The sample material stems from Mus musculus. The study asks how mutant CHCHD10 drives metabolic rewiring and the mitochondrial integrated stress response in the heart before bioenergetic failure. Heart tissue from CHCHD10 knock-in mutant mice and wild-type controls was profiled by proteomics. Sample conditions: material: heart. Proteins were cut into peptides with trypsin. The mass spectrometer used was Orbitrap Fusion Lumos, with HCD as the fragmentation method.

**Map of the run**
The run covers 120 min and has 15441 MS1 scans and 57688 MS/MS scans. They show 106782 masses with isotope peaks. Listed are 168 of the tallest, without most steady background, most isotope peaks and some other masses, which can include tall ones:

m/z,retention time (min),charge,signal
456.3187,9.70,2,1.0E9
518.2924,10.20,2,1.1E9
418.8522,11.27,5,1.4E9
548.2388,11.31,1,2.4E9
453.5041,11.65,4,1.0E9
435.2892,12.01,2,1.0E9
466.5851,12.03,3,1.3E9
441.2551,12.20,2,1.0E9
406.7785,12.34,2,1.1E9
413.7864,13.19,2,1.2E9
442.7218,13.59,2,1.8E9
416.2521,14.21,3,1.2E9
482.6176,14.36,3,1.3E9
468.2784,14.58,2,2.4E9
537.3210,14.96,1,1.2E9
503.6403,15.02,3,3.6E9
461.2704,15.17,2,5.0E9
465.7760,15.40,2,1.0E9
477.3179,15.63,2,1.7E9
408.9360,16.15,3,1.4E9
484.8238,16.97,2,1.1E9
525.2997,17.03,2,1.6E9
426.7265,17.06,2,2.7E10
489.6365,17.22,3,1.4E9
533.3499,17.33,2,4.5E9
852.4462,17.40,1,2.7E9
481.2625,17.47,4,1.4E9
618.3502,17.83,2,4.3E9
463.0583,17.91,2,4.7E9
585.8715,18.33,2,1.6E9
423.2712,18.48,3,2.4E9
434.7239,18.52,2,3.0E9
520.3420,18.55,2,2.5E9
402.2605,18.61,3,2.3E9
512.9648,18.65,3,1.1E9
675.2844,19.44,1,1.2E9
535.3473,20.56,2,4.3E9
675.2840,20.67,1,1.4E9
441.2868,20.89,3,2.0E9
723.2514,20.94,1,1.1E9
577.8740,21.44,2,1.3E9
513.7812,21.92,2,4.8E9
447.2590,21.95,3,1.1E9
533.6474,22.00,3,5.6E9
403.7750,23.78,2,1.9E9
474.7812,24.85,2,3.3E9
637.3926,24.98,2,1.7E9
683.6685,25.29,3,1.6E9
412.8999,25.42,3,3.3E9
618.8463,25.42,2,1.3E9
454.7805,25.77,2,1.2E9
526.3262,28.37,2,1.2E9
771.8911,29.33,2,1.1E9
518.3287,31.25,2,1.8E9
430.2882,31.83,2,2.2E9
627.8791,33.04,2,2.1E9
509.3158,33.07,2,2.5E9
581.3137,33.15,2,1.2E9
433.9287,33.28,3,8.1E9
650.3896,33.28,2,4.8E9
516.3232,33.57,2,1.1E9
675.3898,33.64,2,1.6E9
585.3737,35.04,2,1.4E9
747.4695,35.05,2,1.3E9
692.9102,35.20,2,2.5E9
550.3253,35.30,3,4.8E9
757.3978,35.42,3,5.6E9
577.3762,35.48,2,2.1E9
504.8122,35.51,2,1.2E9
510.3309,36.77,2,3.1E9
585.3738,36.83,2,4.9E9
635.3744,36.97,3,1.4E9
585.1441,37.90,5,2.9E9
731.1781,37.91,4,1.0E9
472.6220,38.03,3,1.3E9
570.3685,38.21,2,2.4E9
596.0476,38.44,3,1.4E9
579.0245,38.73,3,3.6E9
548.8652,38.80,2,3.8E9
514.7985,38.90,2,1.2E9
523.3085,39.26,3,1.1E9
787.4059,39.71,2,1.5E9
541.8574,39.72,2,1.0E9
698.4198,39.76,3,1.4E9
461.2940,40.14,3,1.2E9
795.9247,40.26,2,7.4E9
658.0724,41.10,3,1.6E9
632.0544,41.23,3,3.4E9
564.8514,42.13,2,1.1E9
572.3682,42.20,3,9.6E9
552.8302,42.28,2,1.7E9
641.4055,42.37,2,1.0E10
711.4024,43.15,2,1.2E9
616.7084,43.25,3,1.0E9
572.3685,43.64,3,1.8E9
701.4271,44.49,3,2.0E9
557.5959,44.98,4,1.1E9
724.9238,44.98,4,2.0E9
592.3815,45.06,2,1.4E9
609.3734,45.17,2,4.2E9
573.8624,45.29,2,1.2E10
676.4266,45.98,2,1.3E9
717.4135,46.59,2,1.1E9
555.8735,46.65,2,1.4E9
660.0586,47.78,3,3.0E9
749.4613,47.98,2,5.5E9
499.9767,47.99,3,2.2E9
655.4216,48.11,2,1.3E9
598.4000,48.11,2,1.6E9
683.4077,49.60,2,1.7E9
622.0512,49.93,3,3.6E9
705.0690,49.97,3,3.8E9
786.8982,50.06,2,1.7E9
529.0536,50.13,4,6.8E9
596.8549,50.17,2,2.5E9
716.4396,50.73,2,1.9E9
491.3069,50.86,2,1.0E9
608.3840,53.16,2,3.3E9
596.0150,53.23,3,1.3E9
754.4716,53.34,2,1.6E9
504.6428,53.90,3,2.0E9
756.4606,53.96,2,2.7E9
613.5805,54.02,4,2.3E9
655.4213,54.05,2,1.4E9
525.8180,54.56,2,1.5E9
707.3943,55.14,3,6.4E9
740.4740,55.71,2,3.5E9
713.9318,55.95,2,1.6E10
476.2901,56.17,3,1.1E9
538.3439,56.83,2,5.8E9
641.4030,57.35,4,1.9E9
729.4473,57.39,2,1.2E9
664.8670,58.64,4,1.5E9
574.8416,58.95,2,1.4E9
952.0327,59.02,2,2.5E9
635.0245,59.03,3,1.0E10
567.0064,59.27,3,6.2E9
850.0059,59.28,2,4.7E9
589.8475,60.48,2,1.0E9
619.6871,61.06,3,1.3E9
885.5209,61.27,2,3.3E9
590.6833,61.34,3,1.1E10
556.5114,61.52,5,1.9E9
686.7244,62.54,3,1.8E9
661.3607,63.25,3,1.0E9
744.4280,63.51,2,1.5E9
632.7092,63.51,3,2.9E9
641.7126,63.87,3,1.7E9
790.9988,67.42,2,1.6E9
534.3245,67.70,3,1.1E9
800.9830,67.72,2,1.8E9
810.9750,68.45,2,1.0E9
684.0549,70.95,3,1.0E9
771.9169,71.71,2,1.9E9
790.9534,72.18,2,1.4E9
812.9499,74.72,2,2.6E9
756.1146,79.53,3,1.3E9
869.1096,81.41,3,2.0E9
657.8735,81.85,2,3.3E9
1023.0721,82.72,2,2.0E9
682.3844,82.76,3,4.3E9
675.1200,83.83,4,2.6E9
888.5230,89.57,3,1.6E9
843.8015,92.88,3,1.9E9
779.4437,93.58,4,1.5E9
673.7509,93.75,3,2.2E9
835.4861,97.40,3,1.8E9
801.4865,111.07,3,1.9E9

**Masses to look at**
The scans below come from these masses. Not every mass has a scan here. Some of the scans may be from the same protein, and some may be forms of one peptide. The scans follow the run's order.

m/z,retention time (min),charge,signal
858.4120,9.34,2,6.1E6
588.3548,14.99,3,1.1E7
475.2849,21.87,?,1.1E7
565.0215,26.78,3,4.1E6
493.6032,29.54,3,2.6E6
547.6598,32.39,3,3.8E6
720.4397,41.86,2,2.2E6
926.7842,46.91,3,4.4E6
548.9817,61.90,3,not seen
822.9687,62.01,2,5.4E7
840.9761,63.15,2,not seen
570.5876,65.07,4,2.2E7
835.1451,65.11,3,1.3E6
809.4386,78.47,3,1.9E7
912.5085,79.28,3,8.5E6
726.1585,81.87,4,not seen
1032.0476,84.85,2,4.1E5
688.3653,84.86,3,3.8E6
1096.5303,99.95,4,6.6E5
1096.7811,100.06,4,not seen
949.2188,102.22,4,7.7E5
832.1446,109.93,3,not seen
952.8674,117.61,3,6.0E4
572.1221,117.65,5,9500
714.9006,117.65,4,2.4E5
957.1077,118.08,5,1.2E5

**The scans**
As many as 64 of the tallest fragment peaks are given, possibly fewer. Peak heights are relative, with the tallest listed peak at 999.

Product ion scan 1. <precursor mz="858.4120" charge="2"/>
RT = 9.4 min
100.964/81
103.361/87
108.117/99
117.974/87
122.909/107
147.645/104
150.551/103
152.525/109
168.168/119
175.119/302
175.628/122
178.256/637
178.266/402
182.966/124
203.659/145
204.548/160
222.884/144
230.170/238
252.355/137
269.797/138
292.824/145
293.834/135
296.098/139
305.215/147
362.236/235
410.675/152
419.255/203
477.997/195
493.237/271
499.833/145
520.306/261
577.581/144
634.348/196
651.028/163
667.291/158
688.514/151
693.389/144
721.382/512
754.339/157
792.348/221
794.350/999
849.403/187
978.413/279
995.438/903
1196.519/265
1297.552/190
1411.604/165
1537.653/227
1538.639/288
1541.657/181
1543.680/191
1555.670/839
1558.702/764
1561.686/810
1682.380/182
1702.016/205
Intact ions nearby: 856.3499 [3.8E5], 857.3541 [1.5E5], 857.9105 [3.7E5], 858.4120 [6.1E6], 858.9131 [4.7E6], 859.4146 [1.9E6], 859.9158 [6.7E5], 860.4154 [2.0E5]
Ranking:
1. (tmtpro)-GGTGGSPGSSSSSGSSR, probability 99%
Fragment annotation: [(995.438, "y11"), (721.382, "b6"), (175.119, "y1"), (978.413, "y11-17"), (493.237, "y5"), (1196.519, "y14"), (520.306, "b3"), (362.236, "b1"), (419.255, "b2"), (634.348, "b5"), (1297.552, "y15"), (849.403, "precursor-18^2"), (754.339, "y8"), (305.215, "intact tag"), (693.389, "a6")]

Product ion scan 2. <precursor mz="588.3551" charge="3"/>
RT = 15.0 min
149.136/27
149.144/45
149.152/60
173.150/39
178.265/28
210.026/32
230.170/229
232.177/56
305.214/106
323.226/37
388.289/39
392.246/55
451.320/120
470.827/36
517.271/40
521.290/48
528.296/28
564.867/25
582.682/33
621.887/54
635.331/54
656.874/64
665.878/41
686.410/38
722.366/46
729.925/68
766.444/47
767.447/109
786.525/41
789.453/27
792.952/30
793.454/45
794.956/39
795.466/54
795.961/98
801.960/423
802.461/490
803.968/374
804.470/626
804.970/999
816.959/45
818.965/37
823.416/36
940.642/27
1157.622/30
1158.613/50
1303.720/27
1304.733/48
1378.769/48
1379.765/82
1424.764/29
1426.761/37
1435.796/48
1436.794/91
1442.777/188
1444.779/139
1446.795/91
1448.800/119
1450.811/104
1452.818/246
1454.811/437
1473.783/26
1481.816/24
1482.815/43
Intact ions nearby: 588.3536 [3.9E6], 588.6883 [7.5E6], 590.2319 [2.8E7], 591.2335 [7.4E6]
Ranking:
1. (tmtpro)-SENSTGK(tmtpro)K(tmtpro), probability 90%
Fragment annotation: [(451.320, "y1"), (305.214, "intact tag"), (656.874, "b7^2"), (392.246, "b1"), (635.331, "b3"), (621.887, "y6^2"), (521.290, "b2"), (722.366, "b4"), (686.410, "y7^2"), (823.416, "b5"), (470.827, "y3^2"), (582.682, "precursor-17^3"), (940.642, "y3"), (564.867, "y5^2")]

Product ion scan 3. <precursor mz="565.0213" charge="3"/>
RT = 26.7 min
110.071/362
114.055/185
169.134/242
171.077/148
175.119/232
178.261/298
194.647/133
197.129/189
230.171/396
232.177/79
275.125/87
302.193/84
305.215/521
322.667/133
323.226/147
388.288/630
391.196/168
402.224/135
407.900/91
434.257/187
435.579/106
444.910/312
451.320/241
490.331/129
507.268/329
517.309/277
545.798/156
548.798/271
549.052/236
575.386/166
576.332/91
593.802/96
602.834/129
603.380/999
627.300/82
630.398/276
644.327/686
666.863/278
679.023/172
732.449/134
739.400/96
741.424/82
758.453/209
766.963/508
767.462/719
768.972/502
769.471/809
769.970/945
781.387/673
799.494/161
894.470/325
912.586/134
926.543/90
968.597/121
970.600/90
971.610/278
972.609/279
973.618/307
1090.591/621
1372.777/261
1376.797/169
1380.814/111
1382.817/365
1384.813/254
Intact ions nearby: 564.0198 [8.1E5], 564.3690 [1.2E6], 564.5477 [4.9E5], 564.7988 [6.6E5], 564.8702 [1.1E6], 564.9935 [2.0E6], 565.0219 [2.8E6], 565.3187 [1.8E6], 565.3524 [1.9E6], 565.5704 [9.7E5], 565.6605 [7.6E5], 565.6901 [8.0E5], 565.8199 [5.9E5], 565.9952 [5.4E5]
Ranking:
1. (tmtpro)-EAAYAK(tmtpro)K(tmtpro), probability 90%
Fragment annotation: [(305.215, "intact tag"), (630.398, "y6^2"), (451.320, "y1"), (434.257, "b1"), (739.400, "b4"), (576.332, "b3")]

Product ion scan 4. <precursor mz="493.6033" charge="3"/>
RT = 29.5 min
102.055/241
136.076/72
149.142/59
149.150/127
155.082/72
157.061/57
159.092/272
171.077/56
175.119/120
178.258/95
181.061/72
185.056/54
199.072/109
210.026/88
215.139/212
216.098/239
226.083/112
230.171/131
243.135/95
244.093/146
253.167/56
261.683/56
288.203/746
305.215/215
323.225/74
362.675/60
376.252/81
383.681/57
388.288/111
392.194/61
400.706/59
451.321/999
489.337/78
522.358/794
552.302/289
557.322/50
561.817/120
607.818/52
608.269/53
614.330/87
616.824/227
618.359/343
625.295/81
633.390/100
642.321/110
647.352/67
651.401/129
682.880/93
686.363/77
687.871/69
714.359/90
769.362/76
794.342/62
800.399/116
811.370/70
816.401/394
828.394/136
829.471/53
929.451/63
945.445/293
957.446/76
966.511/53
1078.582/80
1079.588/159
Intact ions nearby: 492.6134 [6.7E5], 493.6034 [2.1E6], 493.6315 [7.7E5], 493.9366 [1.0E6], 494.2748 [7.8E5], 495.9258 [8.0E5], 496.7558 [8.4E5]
Ranking:
1. NEIREWEAK(tmtpro), probability 99%
Fragment annotation: [(451.321, "y1"), (522.358, "y2"), (618.359, "y7^2"), (159.092, "imm. W"), (102.055, "imm. E"), (216.098, "a2"), (305.215, "intact tag"), (215.139, "int. EI-28"), (244.093, "b2"), (828.394, "b6"), (651.401, "y3"), (561.817, "y6^2"), (226.083, "b2-18"), (642.321, "b5"), (633.390, "y3-18"), (243.135, "int. EI"), (682.880, "y8^2"), (614.330, "a5"), (625.295, "b5-17"), (957.446, "b7"), (811.370, "b6-17"), (929.451, "a7"), (253.167, "y2-17^2"), (261.683, "y2^2")]

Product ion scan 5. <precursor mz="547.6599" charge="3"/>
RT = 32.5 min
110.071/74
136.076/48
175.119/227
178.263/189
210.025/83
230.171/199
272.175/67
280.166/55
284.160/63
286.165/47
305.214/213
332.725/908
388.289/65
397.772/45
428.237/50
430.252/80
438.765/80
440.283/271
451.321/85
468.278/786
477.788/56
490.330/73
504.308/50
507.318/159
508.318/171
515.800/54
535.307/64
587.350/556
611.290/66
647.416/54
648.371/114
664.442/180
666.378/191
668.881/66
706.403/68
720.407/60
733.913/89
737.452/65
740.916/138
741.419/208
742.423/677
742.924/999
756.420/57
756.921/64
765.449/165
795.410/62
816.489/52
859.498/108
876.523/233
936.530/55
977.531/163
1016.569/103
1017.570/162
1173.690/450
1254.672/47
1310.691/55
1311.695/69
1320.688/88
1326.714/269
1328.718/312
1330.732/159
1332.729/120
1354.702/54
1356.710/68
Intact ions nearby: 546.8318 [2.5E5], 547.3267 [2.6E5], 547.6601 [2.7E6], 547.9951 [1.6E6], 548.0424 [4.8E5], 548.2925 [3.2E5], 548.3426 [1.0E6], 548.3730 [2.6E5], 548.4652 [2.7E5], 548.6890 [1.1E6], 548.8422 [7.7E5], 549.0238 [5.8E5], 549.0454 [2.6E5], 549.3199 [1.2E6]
Ranking:
1. (tmtpro)-YPTVPDGK(tmtpro)R, probability 99%
Fragment annotation: [(332.725, "y3^2"), (468.278, "b1"), (587.350, "y8^2"), (1173.690, "y8"), (440.283, "a1"), (876.523, "y5"), (175.119, "y1"), (305.214, "intact tag"), (666.378, "b3"), (664.442, "y3"), (765.449, "b4"), (977.531, "b6"), (648.371, "b3-18"), (859.498, "y5-17"), (438.765, "y5^2"), (430.252, "y5-17^2"), (490.330, "int. GK(tmtpro)"), (737.452, "a4"), (647.416, "y3-17"), (136.076, "imm. Y")]

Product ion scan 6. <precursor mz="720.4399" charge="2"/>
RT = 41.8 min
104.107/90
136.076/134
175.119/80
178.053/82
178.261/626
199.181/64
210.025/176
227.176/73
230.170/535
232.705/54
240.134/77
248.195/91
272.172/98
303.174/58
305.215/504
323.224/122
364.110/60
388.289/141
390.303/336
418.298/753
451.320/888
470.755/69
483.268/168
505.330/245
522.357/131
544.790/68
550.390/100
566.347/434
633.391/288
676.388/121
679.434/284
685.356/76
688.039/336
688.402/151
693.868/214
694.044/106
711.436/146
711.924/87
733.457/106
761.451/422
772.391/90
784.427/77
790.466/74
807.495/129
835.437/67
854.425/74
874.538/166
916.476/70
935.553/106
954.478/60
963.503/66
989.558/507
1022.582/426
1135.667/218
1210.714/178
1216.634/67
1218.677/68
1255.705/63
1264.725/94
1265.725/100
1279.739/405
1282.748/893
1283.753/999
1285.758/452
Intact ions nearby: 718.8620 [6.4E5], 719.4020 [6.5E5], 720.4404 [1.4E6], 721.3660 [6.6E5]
Ranking:
1. (tmtpro)-LSQQLDK(tmtpro), probability 99%
Fragment annotation: [(451.320, "y1"), (418.298, "b1"), (989.558, "b6"), (305.215, "intact tag"), (566.347, "y2"), (1022.582, "y6"), (761.451, "b4"), (390.303, "a1"), (633.391, "b3"), (679.434, "y3"), (505.330, "b2"), (874.538, "b5"), (711.436, "precursor-18^2"), (807.495, "y4"), (733.457, "a4"), (935.553, "y5"), (711.924, "precursor-17^2"), (790.466, "y4-17")]

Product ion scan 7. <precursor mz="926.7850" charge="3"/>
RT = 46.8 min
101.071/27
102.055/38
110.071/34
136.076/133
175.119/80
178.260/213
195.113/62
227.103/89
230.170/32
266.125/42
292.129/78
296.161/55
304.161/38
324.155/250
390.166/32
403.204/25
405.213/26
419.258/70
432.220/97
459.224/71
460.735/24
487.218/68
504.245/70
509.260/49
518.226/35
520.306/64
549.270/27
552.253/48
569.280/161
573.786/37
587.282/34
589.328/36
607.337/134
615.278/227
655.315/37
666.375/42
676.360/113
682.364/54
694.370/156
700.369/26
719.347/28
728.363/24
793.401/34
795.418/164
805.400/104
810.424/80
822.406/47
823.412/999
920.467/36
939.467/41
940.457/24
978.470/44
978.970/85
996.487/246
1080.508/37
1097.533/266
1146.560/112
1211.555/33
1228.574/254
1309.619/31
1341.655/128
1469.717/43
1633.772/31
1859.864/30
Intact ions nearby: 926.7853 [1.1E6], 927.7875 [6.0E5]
Ranking:
1. (tmtpro)-NTSSEPPEYQLMTGEQIHQER, probability 99%
Fragment annotation: [(823.412, "b5"), (1097.533, "y9"), (1228.574, "y10"), (324.155, "int. EPP"), (996.487, "y8"), (615.278, "int. PPEYQ"), (795.418, "a5"), (569.280, "y4"), (694.370, "b4"), (607.337, "b3"), (136.076, "imm. Y"), (1341.655, "y11"), (676.360, "b4-18"), (1146.560, "b8"), (805.400, "b5-18"), (432.220, "y3"), (227.103, "int. EP"), (978.970, "y16^2 M+1"), (175.119, "y1"), (810.424, "y6"), (292.129, "int. YQ"), (419.258, "b1"), (487.218, "int. PPEY"), (520.306, "b2"), (195.113, "int. PP"), (682.364, "y5"), (552.253, "y4-17"), (978.470, "y16^2"), (1469.717, "y12"), (666.375, "a4"), (266.125, "int. HQ"), (939.467, "y7"), (102.055, "imm. E"), (304.161, "y2"), (1080.508, "y9-17"), (920.467, "b6"), (589.328, "b3-18"), (518.226, "int. PEYQ"), (793.401, "y6-17"), (110.071, "imm. H"), (1211.555, "y10-17"), (390.166, "int. PEY"), (1309.619, "b9"), (549.270, "y9^2"), (101.071, "imm. Q"), (405.213, "int. YQL"), (403.204, "int. LMTG"), (728.363, "int. PPEYQL")]

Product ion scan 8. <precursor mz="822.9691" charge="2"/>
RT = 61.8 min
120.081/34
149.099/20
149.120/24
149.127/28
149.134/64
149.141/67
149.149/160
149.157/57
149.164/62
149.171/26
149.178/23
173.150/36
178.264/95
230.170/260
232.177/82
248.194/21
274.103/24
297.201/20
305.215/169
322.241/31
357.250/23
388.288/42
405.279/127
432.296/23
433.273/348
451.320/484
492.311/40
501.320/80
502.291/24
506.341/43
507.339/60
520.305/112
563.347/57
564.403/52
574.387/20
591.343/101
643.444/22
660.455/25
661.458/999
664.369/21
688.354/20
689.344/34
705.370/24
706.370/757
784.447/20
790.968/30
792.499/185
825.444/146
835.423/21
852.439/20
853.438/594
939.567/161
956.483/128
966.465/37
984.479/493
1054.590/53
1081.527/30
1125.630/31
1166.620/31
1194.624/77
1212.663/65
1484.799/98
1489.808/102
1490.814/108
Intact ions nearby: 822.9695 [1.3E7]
Ranking:
1. (tmtpro)-QSADFMPLK(tmtpro), probability 99%
Fragment annotation: [(661.458, "y3"), (706.370, "b4"), (853.438, "b5"), (984.479, "b6"), (451.320, "y1"), (433.273, "b1"), (792.499, "y4"), (305.215, "intact tag"), (939.567, "y5"), (825.444, "a5"), (956.483, "a6"), (405.279, "a1"), (520.305, "b2"), (591.343, "b3"), (1194.624, "b8"), (1212.663, "y8"), (563.347, "a3"), (1054.590, "y6"), (564.403, "y2"), (492.311, "a2"), (966.465, "b6-18"), (120.081, "imm. F"), (689.344, "b4-17"), (1166.620, "a8"), (1125.630, "y7"), (1081.527, "b7"), (502.291, "b2-18"), (274.103, "int. SAD"), (643.444, "y3-18"), (835.423, "b5-18"), (688.354, "b4-18")]

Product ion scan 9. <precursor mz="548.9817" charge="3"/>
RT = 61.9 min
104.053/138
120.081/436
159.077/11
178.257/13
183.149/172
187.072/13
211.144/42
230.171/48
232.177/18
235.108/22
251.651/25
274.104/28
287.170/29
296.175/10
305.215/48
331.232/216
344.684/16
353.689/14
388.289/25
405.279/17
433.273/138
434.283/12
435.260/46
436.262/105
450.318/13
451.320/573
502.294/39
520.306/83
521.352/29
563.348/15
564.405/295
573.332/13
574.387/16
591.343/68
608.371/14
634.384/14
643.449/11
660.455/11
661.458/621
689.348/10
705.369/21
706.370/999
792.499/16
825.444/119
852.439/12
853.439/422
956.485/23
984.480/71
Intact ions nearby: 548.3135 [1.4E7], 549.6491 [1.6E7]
The same neutral mass as scan 8, at another charge and at about the same time. Recurring here: scan 8's b3, b4, b5, b6, y1, y2, y3 and y4.
Ranking:
1. (tmtpro)-QSADFMPLK(tmtpro), probability 99%
Fragment annotation: [(706.370, "b4"), (661.458, "y3"), (451.320, "y1"), (120.081, "imm. F"), (853.439, "b5"), (564.405, "y2"), (331.232, "y3^2"), (183.149, "int. PL-28"), (104.053, "imm. M"), (433.273, "b1"), (825.444, "a5"), (520.306, "b2"), (984.480, "b6"), (591.343, "b3"), (305.215, "intact tag"), (211.144, "int. PL"), (502.294, "b2-18"), (274.104, "int. SAD"), (956.485, "a6"), (405.279, "a1"), (792.499, "y4"), (563.348, "a3"), (573.332, "b3-18"), (187.072, "int. AD"), (159.077, "int. SA"), (643.449, "y3-18"), (689.348, "b4-17")]

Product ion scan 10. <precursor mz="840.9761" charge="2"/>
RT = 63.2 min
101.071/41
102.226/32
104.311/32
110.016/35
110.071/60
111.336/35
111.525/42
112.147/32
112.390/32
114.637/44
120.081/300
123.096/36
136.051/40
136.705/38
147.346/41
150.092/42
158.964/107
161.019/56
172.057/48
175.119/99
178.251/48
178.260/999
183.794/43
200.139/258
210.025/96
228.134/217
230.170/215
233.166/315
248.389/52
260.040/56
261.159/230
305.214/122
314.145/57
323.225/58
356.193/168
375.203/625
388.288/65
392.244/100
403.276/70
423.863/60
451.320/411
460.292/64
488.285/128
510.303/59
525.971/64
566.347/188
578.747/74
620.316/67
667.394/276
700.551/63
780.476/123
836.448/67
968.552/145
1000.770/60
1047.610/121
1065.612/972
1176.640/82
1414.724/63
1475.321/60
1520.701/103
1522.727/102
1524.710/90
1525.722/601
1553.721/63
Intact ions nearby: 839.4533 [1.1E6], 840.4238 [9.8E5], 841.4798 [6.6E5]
Ranking:
1. FINLQPSTLTDK(tmtpro), probability 99%
Fragment annotation: [(1065.612, "y7"), (375.203, "b3"), (451.320, "y1"), (233.166, "a2"), (120.081, "imm. F"), (667.394, "y3"), (200.139, "int. IN-28"), (261.159, "b2"), (228.134, "int. IN"), (566.347, "y2"), (356.193, "int. NLQ"), (968.552, "y6"), (488.285, "b4"), (780.476, "y4"), (305.214, "intact tag"), (1047.610, "y7-18"), (1176.640, "y8-17"), (460.292, "a4"), (101.071, "imm. Q")]

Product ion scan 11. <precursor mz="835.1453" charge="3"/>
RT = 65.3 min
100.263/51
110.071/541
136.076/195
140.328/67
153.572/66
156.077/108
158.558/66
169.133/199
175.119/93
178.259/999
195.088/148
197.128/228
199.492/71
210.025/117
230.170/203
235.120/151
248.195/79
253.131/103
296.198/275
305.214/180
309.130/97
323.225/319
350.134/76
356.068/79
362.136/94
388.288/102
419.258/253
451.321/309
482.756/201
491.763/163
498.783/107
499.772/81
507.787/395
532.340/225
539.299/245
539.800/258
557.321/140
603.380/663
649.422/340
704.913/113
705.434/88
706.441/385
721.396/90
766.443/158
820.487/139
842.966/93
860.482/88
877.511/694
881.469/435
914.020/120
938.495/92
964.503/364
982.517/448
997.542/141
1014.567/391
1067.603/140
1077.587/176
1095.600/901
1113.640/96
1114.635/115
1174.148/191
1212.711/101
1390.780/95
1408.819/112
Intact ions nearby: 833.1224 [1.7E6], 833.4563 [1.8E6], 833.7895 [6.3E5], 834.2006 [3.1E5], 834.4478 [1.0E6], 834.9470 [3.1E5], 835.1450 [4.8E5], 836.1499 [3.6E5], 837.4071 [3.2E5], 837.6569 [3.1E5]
Ranking:
1. (tmtpro)-NLAYDTLPVVVHGNGPTK(tmtpro), probability 99%
Fragment annotation: [(1095.600, "b7"), (877.511, "y6"), (603.380, "b3"), (110.071, "imm. H"), (982.517, "b6"), (881.469, "b5"), (507.787, "y7^2"), (1014.567, "y7"), (706.441, "y4"), (964.503, "b6-18"), (649.422, "y3"), (451.321, "y1"), (296.198, "int. PVV"), (419.258, "b1"), (197.128, "int. PV"), (532.340, "b2"), (169.133, "int. PV-28"), (136.076, "imm. Y"), (305.214, "intact tag"), (1077.587, "b7-18"), (766.443, "b4"), (195.088, "int. HG"), (997.542, "y7-17"), (1067.603, "a7"), (557.321, "y8^2"), (820.487, "y5"), (1114.635, "y8 M+1"), (704.913, "y11^2"), (1408.819, "y11"), (498.783, "y7-18^2"), (1212.711, "y9"), (309.130, "int. HGN"), (1113.640, "y8"), (1390.780, "b10"), (860.482, "y6-17"), (350.134, "int. AYD")]

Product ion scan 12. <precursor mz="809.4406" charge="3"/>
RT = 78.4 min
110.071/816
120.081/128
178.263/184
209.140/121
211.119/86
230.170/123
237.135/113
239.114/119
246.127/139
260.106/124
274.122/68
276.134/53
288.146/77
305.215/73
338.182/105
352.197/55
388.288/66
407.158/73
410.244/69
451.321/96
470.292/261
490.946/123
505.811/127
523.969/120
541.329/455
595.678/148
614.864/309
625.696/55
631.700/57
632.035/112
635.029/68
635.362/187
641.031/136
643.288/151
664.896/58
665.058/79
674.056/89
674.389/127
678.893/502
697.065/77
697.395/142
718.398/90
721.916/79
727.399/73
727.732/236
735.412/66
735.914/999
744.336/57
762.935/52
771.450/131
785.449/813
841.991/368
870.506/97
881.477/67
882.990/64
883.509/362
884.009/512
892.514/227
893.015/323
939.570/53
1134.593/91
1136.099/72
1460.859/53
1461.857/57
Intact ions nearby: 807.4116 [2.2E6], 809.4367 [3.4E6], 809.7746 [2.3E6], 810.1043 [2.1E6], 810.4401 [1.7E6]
Ranking:
1. (tmtpro)-SK(tmtpro)DAAFQNVLTHVC(cam)LD, probability 99%
Fragment annotation: [(735.914, "b8^2"), (110.071, "imm. H"), (785.449, "b9^2"), (884.009, "b11-17^2"), (678.893, "b7^2"), (541.329, "b5^2"), (841.991, "b10^2"), (883.509, "b11-18^2"), (893.015, "b11^2 M+1"), (614.864, "b6^2"), (470.292, "b3^2"), (892.514, "b11^2"), (643.288, "y5"), (246.127, "int. C(cam)L-28"), (120.081, "imm. F"), (505.811, "b4^2"), (260.106, "int. VC(cam)"), (209.140, "int. HV-28"), (239.114, "int. TH"), (237.135, "int. HV"), (338.182, "int. THV"), (211.119, "int. TH-28"), (407.158, "y3"), (727.399, "b8-17^2"), (305.215, "intact tag"), (274.122, "int. C(cam)L"), (744.336, "y6"), (352.197, "int. LTH"), (939.570, "b3"), (276.134, "int. FQ")]

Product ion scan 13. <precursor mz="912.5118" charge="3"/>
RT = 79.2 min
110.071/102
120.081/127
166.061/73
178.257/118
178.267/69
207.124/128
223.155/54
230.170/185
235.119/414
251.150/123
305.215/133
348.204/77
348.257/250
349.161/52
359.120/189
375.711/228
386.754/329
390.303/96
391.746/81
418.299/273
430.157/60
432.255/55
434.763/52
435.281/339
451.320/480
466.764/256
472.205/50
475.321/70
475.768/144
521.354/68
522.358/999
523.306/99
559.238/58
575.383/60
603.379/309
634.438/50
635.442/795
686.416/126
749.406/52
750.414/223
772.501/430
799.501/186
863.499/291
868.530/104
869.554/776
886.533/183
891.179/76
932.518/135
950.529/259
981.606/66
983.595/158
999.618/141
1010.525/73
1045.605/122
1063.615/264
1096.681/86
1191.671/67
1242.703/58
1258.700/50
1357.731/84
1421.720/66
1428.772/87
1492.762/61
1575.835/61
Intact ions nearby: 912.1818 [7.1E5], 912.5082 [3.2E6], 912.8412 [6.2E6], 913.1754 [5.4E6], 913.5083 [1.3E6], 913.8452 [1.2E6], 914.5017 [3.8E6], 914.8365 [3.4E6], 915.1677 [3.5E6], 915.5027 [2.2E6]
Ranking:
1. (tmtpro)-LGQM(ox)LSIQDDAFINPHLAK(tmtpro), probability 99%
Fragment annotation: [(522.358, "y2"), (635.442, "y3"), (869.554, "y5"), (451.320, "y1"), (772.501, "y4"), (235.119, "int. PH"), (435.281, "y5^2"), (386.754, "y4^2"), (603.379, "b3"), (863.499, "b5"), (418.299, "b1"), (1063.615, "b7"), (950.529, "b6"), (750.414, "b4"), (359.120, "int. QDD"), (799.501, "b5-64"), (886.533, "b6-64"), (983.595, "y6"), (999.618, "b7-64"), (932.518, "b6-18"), (305.215, "intact tag"), (207.124, "int. PH-28"), (120.081, "imm. F"), (686.416, "b4-64"), (251.150, "int. HL"), (1045.605, "b7-18"), (110.071, "imm. H"), (390.303, "a1"), (1428.772, "b11-64"), (1096.681, "y7"), (1357.731, "b10-64"), (348.204, "int. PHL"), (891.179, "precursor-64^3"), (475.321, "b2"), (1191.671, "b8"), (1421.720, "b10"), (1492.762, "b11"), (1575.835, "b12-64"), (575.383, "a3"), (430.157, "int. QDDA"), (1242.703, "b9-64"), (223.155, "int. HL-28"), (349.161, "int. NPH"), (472.205, "int. IQDD")]

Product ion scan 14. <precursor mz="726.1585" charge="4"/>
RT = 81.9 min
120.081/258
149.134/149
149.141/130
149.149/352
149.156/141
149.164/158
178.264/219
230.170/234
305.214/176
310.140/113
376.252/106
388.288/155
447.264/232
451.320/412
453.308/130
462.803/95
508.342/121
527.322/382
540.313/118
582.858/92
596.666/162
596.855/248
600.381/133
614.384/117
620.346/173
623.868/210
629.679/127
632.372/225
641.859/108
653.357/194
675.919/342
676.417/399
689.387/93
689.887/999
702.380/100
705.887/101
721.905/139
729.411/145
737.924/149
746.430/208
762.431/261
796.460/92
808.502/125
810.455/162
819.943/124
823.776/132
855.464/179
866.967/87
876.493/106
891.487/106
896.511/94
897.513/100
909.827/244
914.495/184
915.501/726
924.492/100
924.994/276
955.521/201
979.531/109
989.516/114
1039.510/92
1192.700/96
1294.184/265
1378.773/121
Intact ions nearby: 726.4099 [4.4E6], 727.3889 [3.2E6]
Ranking:
1. (tmtpro)-GRVFEVSLADLQNDEVAFRK(tmtpro), probability 99%
Fragment annotation: [(689.887, "b10^2"), (451.320, "y1"), (527.322, "y6^2"), (924.994, "b14^2"), (762.431, "y10^2"), (120.081, "imm. F"), (596.855, "b8^2"), (447.264, "b5^2"), (632.372, "b9^2"), (746.430, "b11^2"), (955.521, "y14^2"), (855.464, "y12^2"), (305.214, "intact tag"), (810.455, "b12^2"), (737.924, "b11-17^2"), (721.905, "precursor-17^4"), (600.381, "b3-17"), (808.502, "y4-17"), (819.943, "y11^2"), (1378.773, "b10"), (540.313, "b7^2"), (989.516, "b15^2"), (641.859, "y8^2"), (876.493, "b5-17"), (705.887, "y9^2"), (1192.700, "b8"), (462.803, "y5^2")]

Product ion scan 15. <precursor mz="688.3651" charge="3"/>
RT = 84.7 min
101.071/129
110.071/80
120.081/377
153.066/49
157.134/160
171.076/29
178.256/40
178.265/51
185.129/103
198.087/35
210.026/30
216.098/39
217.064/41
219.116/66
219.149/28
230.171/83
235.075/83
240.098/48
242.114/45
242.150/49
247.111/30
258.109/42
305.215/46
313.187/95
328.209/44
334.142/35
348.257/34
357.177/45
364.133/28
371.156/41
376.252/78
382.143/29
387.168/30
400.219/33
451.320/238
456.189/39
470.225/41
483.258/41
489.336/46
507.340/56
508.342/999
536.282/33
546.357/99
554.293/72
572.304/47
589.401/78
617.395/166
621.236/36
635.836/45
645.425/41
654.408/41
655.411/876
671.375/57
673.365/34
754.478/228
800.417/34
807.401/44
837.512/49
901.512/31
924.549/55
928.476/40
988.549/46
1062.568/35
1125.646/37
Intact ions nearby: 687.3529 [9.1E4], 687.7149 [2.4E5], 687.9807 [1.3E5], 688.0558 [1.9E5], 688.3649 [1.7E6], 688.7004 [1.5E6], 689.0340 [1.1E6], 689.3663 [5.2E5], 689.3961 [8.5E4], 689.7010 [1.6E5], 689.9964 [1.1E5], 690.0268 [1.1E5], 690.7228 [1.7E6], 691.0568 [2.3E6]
Ranking:
1. ALQSTAVEQFSM(ox)VFGK(tmtpro), probability 99%
Fragment annotation: [(508.342, "y2"), (655.411, "y3"), (120.081, "imm. F"), (451.320, "y1"), (754.478, "y4"), (157.134, "a2"), (101.071, "imm. Q"), (185.129, "b2"), (313.187, "b3"), (235.075, "int. SM(ox)"), (554.293, "b6-18"), (219.116, "int. M(ox)V-28"), (671.375, "b7"), (924.549, "y6-64"), (242.150, "int. LQ"), (837.512, "y5-64"), (240.098, "int. EQ-18"), (572.304, "b6"), (305.215, "intact tag"), (988.549, "y6"), (357.177, "int. VEQ"), (328.209, "y3^2"), (258.109, "int. EQ"), (483.258, "b5-18"), (217.064, "int. SM(ox)-18"), (928.476, "b9"), (216.098, "int. QS"), (198.087, "int. QS-18"), (334.142, "int. SM(ox)V"), (800.417, "b8"), (400.219, "b4"), (901.512, "y5"), (247.111, "int. M(ox)V"), (382.143, "int. FSM(ox)"), (364.133, "int. FSM(ox)-18")]

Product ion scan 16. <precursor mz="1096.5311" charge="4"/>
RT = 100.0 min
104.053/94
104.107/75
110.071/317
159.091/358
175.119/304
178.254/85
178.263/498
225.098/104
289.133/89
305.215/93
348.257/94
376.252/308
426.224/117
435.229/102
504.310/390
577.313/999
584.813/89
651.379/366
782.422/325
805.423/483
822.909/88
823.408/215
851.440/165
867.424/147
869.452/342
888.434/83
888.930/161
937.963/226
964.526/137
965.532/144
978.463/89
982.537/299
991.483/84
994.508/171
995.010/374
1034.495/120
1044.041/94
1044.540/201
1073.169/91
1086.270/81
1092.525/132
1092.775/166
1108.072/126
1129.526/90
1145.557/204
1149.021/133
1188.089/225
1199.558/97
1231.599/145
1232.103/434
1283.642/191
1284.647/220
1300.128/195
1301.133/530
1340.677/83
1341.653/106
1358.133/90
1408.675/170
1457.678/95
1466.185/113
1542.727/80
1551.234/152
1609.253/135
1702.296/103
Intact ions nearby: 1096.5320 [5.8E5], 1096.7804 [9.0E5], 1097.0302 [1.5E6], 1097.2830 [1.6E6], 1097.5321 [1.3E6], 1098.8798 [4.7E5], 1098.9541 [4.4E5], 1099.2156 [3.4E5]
Ranking:
1. (tmtpro)-AQFMSLWDGLDTDHSC(cam)QVIVMGATNRPQDLDSAIMR, probability 99%
Fragment annotation: [(577.313, "y5"), (805.423, "y7"), (504.310, "b2"), (995.010, "y18^2 M+1"), (651.379, "b3"), (159.091, "imm. W"), (869.452, "b5"), (782.422, "b4"), (110.071, "imm. H"), (376.252, "b1"), (175.119, "y1"), (982.537, "b6"), (937.963, "y17^2"), (1188.089, "y21^2"), (1284.647, "y11-17"), (1145.557, "y10"), (1044.540, "y19^2 M+1"), (1300.128, "y23^2"), (1283.642, "b8"), (994.508, "y18^2"), (851.440, "b5-18"), (888.930, "y16^2 M+1"), (1231.599, "y22^2"), (965.532, "b6-18 M+1"), (964.526, "b6-18"), (1149.021, "b17^2"), (1108.072, "y20^2"), (225.098, "int. HS"), (348.257, "a1"), (1044.041, "y19^2"), (104.053, "imm. M"), (305.215, "intact tag"), (289.133, "y2-17"), (822.909, "y15^2"), (888.434, "y16^2")]

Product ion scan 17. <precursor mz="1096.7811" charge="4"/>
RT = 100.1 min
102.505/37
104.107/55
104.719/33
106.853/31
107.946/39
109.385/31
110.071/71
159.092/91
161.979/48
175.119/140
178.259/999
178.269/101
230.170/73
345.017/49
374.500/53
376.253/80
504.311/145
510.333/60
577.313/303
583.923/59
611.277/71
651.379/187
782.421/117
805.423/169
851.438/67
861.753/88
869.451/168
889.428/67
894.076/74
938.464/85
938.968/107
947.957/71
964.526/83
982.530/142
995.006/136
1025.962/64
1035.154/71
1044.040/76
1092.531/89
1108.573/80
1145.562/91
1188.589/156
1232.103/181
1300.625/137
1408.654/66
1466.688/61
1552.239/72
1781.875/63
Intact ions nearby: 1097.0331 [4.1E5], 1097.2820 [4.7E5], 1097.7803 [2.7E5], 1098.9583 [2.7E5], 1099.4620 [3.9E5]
Relative to scan 16, this peptide measures about 1.00 Da heavier. Recurring here: that scan's b3, b4, b5, b6, y1, y5, y7 and y10. Moved by the same mass, divided by the ion's charge: scan 16's y17^2 to 938.464, y18^2 to 995.006, y20^2 to 1108.573, y21^2 to 1188.589, y22^2 to 1232.103.
Ranking:
1. (tmtpro)-AQFMSLWDGLDTDHSC(cam)QVIVMGATN(deam)RPQDLDSAIMR, probability 60%
2. (tmtpro)-AQFMSLWDGLDTDHSC(cam)Q(deam)VIVMGATNRPQDLDSAIMR, probability 15%
Fragment annotation, assuming the first: [(577.313, "y5"), (651.379, "b3"), (1232.103, "y22^2"), (805.423, "y7"), (869.451, "b5"), (1188.589, "y21^2"), (504.311, "b2"), (982.530, "b6"), (175.119, "y1"), (1300.625, "y23^2"), (995.006, "y18^2"), (782.421, "b4"), (938.968, "y17^2 M+1"), (159.092, "imm. W"), (1145.562, "y10"), (1092.531, "precursor-17^4"), (938.464, "y17^2"), (964.526, "b6-18"), (376.253, "b1"), (1108.573, "y20^2"), (110.071, "imm. H"), (851.438, "b5-18"), (1408.654, "y25^2")]

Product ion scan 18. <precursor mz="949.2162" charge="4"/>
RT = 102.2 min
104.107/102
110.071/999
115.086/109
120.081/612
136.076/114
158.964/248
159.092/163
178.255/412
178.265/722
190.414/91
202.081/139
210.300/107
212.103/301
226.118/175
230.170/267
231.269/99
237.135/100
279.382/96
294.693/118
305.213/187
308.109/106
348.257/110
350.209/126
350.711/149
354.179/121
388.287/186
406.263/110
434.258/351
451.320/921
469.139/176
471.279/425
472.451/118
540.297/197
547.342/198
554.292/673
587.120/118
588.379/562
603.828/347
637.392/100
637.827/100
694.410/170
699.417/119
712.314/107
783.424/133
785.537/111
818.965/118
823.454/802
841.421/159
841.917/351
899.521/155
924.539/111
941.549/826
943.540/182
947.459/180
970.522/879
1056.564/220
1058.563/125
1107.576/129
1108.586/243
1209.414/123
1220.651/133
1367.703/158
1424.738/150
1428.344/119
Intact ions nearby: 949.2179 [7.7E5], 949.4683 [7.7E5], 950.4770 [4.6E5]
Ranking:
1. (tmtpro)-ELFEFHVMQTDPNWSNFFYDPQQHK(tmtpro) via the M+1 peak, probability 50%
2. (tmtpro)-ELFEFHVMQTDPN(deam)WSNFFYDPQQHK(tmtpro), probability 35%
3. (tmtpro)-ELFEFHVMQ(deam)TDPNWSNFFYDPQQHK(tmtpro), probability 5%
4. (tmtpro)-ELFEFHVMQTDPNWSN(deam)FFYDPQQHK(tmtpro), probability 5%
Fragment annotation, assuming the first: [(110.071, "imm. H"), (451.320, "y1"), (970.522, "b5"), (941.549, "y5"), (823.454, "b4"), (554.292, "b6^2"), (120.081, "imm. F"), (588.379, "y2"), (471.279, "y5^2"), (841.917, "b11^2 M+1"), (434.258, "b1"), (603.828, "b7^2"), (212.103, "int. PN"), (1108.586, "b6 M+1"), (547.342, "b2"), (305.213, "intact tag"), (226.118, "int. PQ"), (694.410, "b3"), (159.092, "imm. W"), (841.421, "b11^2"), (350.711, "y3-17^2 M+1"), (202.081, "int. SN"), (1107.576, "b6"), (350.209, "y3-17^2"), (354.179, "int. PQQ"), (699.417, "y3-17"), (294.693, "y2^2"), (136.076, "imm. Y"), (406.263, "a1"), (237.135, "int. HV")]

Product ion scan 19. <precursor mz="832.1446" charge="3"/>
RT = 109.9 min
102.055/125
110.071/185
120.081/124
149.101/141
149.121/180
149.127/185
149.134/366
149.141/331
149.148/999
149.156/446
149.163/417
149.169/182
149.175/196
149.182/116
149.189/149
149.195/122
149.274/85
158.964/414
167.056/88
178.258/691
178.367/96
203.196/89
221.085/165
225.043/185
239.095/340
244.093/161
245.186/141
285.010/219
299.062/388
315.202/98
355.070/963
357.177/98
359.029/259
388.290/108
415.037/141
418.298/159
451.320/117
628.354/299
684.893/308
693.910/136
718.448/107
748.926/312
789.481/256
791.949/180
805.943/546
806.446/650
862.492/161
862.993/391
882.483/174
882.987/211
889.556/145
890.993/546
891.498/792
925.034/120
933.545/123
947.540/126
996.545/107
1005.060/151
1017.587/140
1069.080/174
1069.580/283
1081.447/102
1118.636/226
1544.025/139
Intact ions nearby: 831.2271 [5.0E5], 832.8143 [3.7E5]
Ranking:
1. (tmtpro)-LTQAAVETHLQNLGLGGELLL, probability 99%
Fragment annotation: [(891.498, "b14^2 M+1"), (806.446, "b12^2 M+1"), (805.943, "b12^2"), (890.993, "b14^2"), (748.926, "b11^2"), (684.893, "b10^2"), (628.354, "b9^2"), (1069.580, "b18^2 M+1"), (789.481, "b5"), (1118.636, "b8"), (882.987, "b14-17^2 M+1"), (110.071, "imm. H"), (1069.080, "b18^2"), (882.483, "b14-17^2"), (862.492, "b13^2"), (244.093, "int. GGE"), (418.298, "b1"), (245.186, "y2"), (1017.587, "b7"), (947.540, "b15^2"), (102.055, "imm. E"), (718.448, "b4"), (357.177, "int. LGGE")]

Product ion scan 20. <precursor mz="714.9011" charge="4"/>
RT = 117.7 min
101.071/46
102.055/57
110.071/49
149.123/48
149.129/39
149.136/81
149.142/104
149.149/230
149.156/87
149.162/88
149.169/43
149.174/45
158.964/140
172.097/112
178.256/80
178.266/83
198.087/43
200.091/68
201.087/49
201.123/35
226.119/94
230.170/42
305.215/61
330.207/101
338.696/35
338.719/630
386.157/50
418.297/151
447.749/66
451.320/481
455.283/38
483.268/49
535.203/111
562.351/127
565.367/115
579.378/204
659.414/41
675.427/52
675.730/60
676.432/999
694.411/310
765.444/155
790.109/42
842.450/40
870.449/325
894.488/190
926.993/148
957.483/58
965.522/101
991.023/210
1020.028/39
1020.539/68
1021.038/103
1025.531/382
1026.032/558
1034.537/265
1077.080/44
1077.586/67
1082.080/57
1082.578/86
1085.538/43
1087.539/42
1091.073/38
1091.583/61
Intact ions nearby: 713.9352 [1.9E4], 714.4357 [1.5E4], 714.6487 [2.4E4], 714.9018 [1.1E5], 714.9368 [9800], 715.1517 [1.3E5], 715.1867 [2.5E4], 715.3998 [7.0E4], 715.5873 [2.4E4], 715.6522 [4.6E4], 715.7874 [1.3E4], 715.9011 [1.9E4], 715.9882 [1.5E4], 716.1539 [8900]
Ranking:
1. (tmtpro)-LFEAEAQDLFRDIQSLPQK(tmtpro), probability 99%
Fragment annotation: [(676.432, "y3"), (338.719, "y3^2"), (1026.032, "b15-17^2"), (451.320, "y1"), (1025.531, "b15-18^2"), (870.449, "b12^2"), (694.411, "b3"), (1034.537, "b15^2"), (991.023, "b14^2"), (579.378, "y2"), (894.488, "b5"), (765.444, "b4"), (418.297, "b1"), (926.993, "b13^2"), (562.351, "y2-17"), (565.367, "b2"), (330.207, "y3-17^2"), (965.522, "b6"), (226.119, "int. PQ"), (1082.578, "y16^2 M+1"), (1091.583, "b16^2 M+1"), (305.215, "intact tag"), (102.055, "imm. E"), (1082.080, "y16^2"), (201.087, "int. EA"), (101.071, "imm. Q"), (1091.073, "b16^2"), (201.123, "int. SL")]

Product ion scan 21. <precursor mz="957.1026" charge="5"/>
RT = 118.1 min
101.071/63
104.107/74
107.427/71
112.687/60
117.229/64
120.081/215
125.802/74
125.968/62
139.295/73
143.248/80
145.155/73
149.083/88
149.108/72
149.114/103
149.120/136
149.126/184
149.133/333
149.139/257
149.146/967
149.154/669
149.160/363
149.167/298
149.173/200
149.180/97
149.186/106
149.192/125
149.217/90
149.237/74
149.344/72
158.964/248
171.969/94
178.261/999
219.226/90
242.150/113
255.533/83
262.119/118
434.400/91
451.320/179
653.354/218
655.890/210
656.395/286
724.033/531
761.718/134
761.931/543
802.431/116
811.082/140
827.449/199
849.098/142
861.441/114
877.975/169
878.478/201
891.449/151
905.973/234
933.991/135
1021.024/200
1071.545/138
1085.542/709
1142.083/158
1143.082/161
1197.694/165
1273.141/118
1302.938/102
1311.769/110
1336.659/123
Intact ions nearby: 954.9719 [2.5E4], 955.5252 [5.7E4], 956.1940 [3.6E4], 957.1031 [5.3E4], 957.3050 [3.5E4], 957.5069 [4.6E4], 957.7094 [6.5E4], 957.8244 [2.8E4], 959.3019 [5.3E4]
Ranking:
1. (tmtpro)-RK(tmtpro)DAEQSEEETEEIFN(deam)QILQTMPDIATFSSRPK(tmtpro), probability 40%
2. (tmtpro)-RK(tmtpro)DAEQSEEETEEIFNQILQ(deam)TMPDIATFSSRPK(tmtpro), probability 25%
3. (tmtpro)-RK(tmtpro)DAEQSEEETEEIFNQILQTMPDIATFSSRPK(tmtpro) via the M+1 peak, probability 25%
Fragment annotation, assuming the first: [(1085.542, "b13^2"), (761.931, "y11^2"), (724.033, "b13^3"), (656.395, "y9^2 M+1"), (905.973, "b10^2"), (120.081, "imm. F"), (655.890, "y9^2"), (878.478, "y13^2 M+1"), (1021.024, "b12^2"), (827.449, "y12^2"), (451.320, "y1"), (877.975, "y13^2"), (1197.694, "y8"), (1142.083, "b14^2"), (849.098, "b16^3"), (761.718, "b14^3"), (1273.141, "b16^2"), (101.071, "imm. Q")]

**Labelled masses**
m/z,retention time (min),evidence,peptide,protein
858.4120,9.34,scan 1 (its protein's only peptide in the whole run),(tmtpro)-GGTGGSPGSSSSSGSSR,Ppp1r14c (rests on one peptide)
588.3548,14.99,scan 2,(tmtpro)-SENSTGK(tmtpro)K(tmtpro),Coq8a
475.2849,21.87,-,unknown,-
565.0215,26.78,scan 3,(tmtpro)-EAAYAK(tmtpro)K(tmtpro),Coq8a
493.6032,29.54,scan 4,NEIREWEAK(tmtpro),Snx2
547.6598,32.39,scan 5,(tmtpro)-YPTVPDGK(tmtpro)R,Plod1
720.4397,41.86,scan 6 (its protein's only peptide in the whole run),(tmtpro)-LSQQLDK(tmtpro),Gtf2f2 (rests on one peptide)
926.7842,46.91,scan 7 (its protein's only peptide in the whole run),(tmtpro)-NTSSEPPEYQLMTGEQIHQER,Mtif3 (rests on one peptide)
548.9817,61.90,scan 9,(tmtpro)-QSADFMPLK(tmtpro),Coq8a
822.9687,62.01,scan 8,(tmtpro)-QSADFMPLK(tmtpro),Coq8a
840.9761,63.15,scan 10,FINLQPSTLTDK(tmtpro),Atad1
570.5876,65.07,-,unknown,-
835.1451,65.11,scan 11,(tmtpro)-NLAYDTLPVVVHGNGPTK(tmtpro),Plod1
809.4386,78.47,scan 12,(tmtpro)-SK(tmtpro)DAAFQNVLTHVC(cam)LD,Atad1
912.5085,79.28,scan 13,(tmtpro)-LGQM(ox)LSIQDDAFINPHLAK(tmtpro),Coq8a
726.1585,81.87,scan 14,(tmtpro)-GRVFEVSLADLQNDEVAFRK(tmtpro),Rps3a
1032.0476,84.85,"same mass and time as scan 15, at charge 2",ALQSTAVEQFSM(ox)VFGK(tmtpro),Coq8a
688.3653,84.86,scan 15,ALQSTAVEQFSM(ox)VFGK(tmtpro),Coq8a
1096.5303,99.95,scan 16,(tmtpro)-AQFMSLWDGLDTDHSC(cam)QVIVMGATNRPQDLDSAIMR,Atad1
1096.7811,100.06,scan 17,(tmtpro)-AQFMSLWDGLDTDHSC(cam)QVIVMGATN(deam)RPQDLDSAIMR (uncertain),"Atad1, if the peptide is right"
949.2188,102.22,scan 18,(tmtpro)-ELFEFHVMQTDPNWSNFFYDPQQHK(tmtpro) via the M+1 peak (uncertain),Coq8a
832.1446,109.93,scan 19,(tmtpro)-LTQAAVETHLQNLGLGGELLL,Coq8a
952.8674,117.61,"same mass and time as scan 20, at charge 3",(tmtpro)-LFEAEAQDLFRDIQSLPQK(tmtpro),Ehd4
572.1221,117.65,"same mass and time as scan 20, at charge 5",(tmtpro)-LFEAEAQDLFRDIQSLPQK(tmtpro),Ehd4
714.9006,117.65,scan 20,(tmtpro)-LFEAEAQDLFRDIQSLPQK(tmtpro),Ehd4
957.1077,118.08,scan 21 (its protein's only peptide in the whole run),(tmtpro)-RK(tmtpro)DAEQSEEETEEIFN(deam)QILQTMPDIATFSSRPK(tmtpro) (uncertain),Mtif3 (rests on one peptide)

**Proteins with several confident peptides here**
- Scans 2, 3, 8, 9, 13, 15, 18 and 19: 7 peptides of Atypical kinase COQ8A, mitochondrial (Coq8a, Q60936). These scans cover residues 18-38, 42-57, 236-243, 274-292, 299-307, 408-414 and 475-499 of its 645 residues.
- Scans 5 and 11: 2 peptides of Procollagen-lysine,2-oxoglutarate 5-dioxygenase 1 (Plod1, Q9R0E2). These scans cover residues 143-151 and 231-248 of its 728 residues.
- Scans 7 and 21: 2 peptides of Translation initiation factor IF-3, mitochondrial (Mtif3, Q9CZD5). These scans cover residues 117-137 and 193-225 of its 276 residues.
- Scans 10, 12 and 16: 3 peptides of Outer mitochondrial transmembrane helix translocase (Atad1, Q9D5T0). These scans cover residues 154-165, 214-249 and 346-361 of its 361 residues. Scan 17 may belong here too.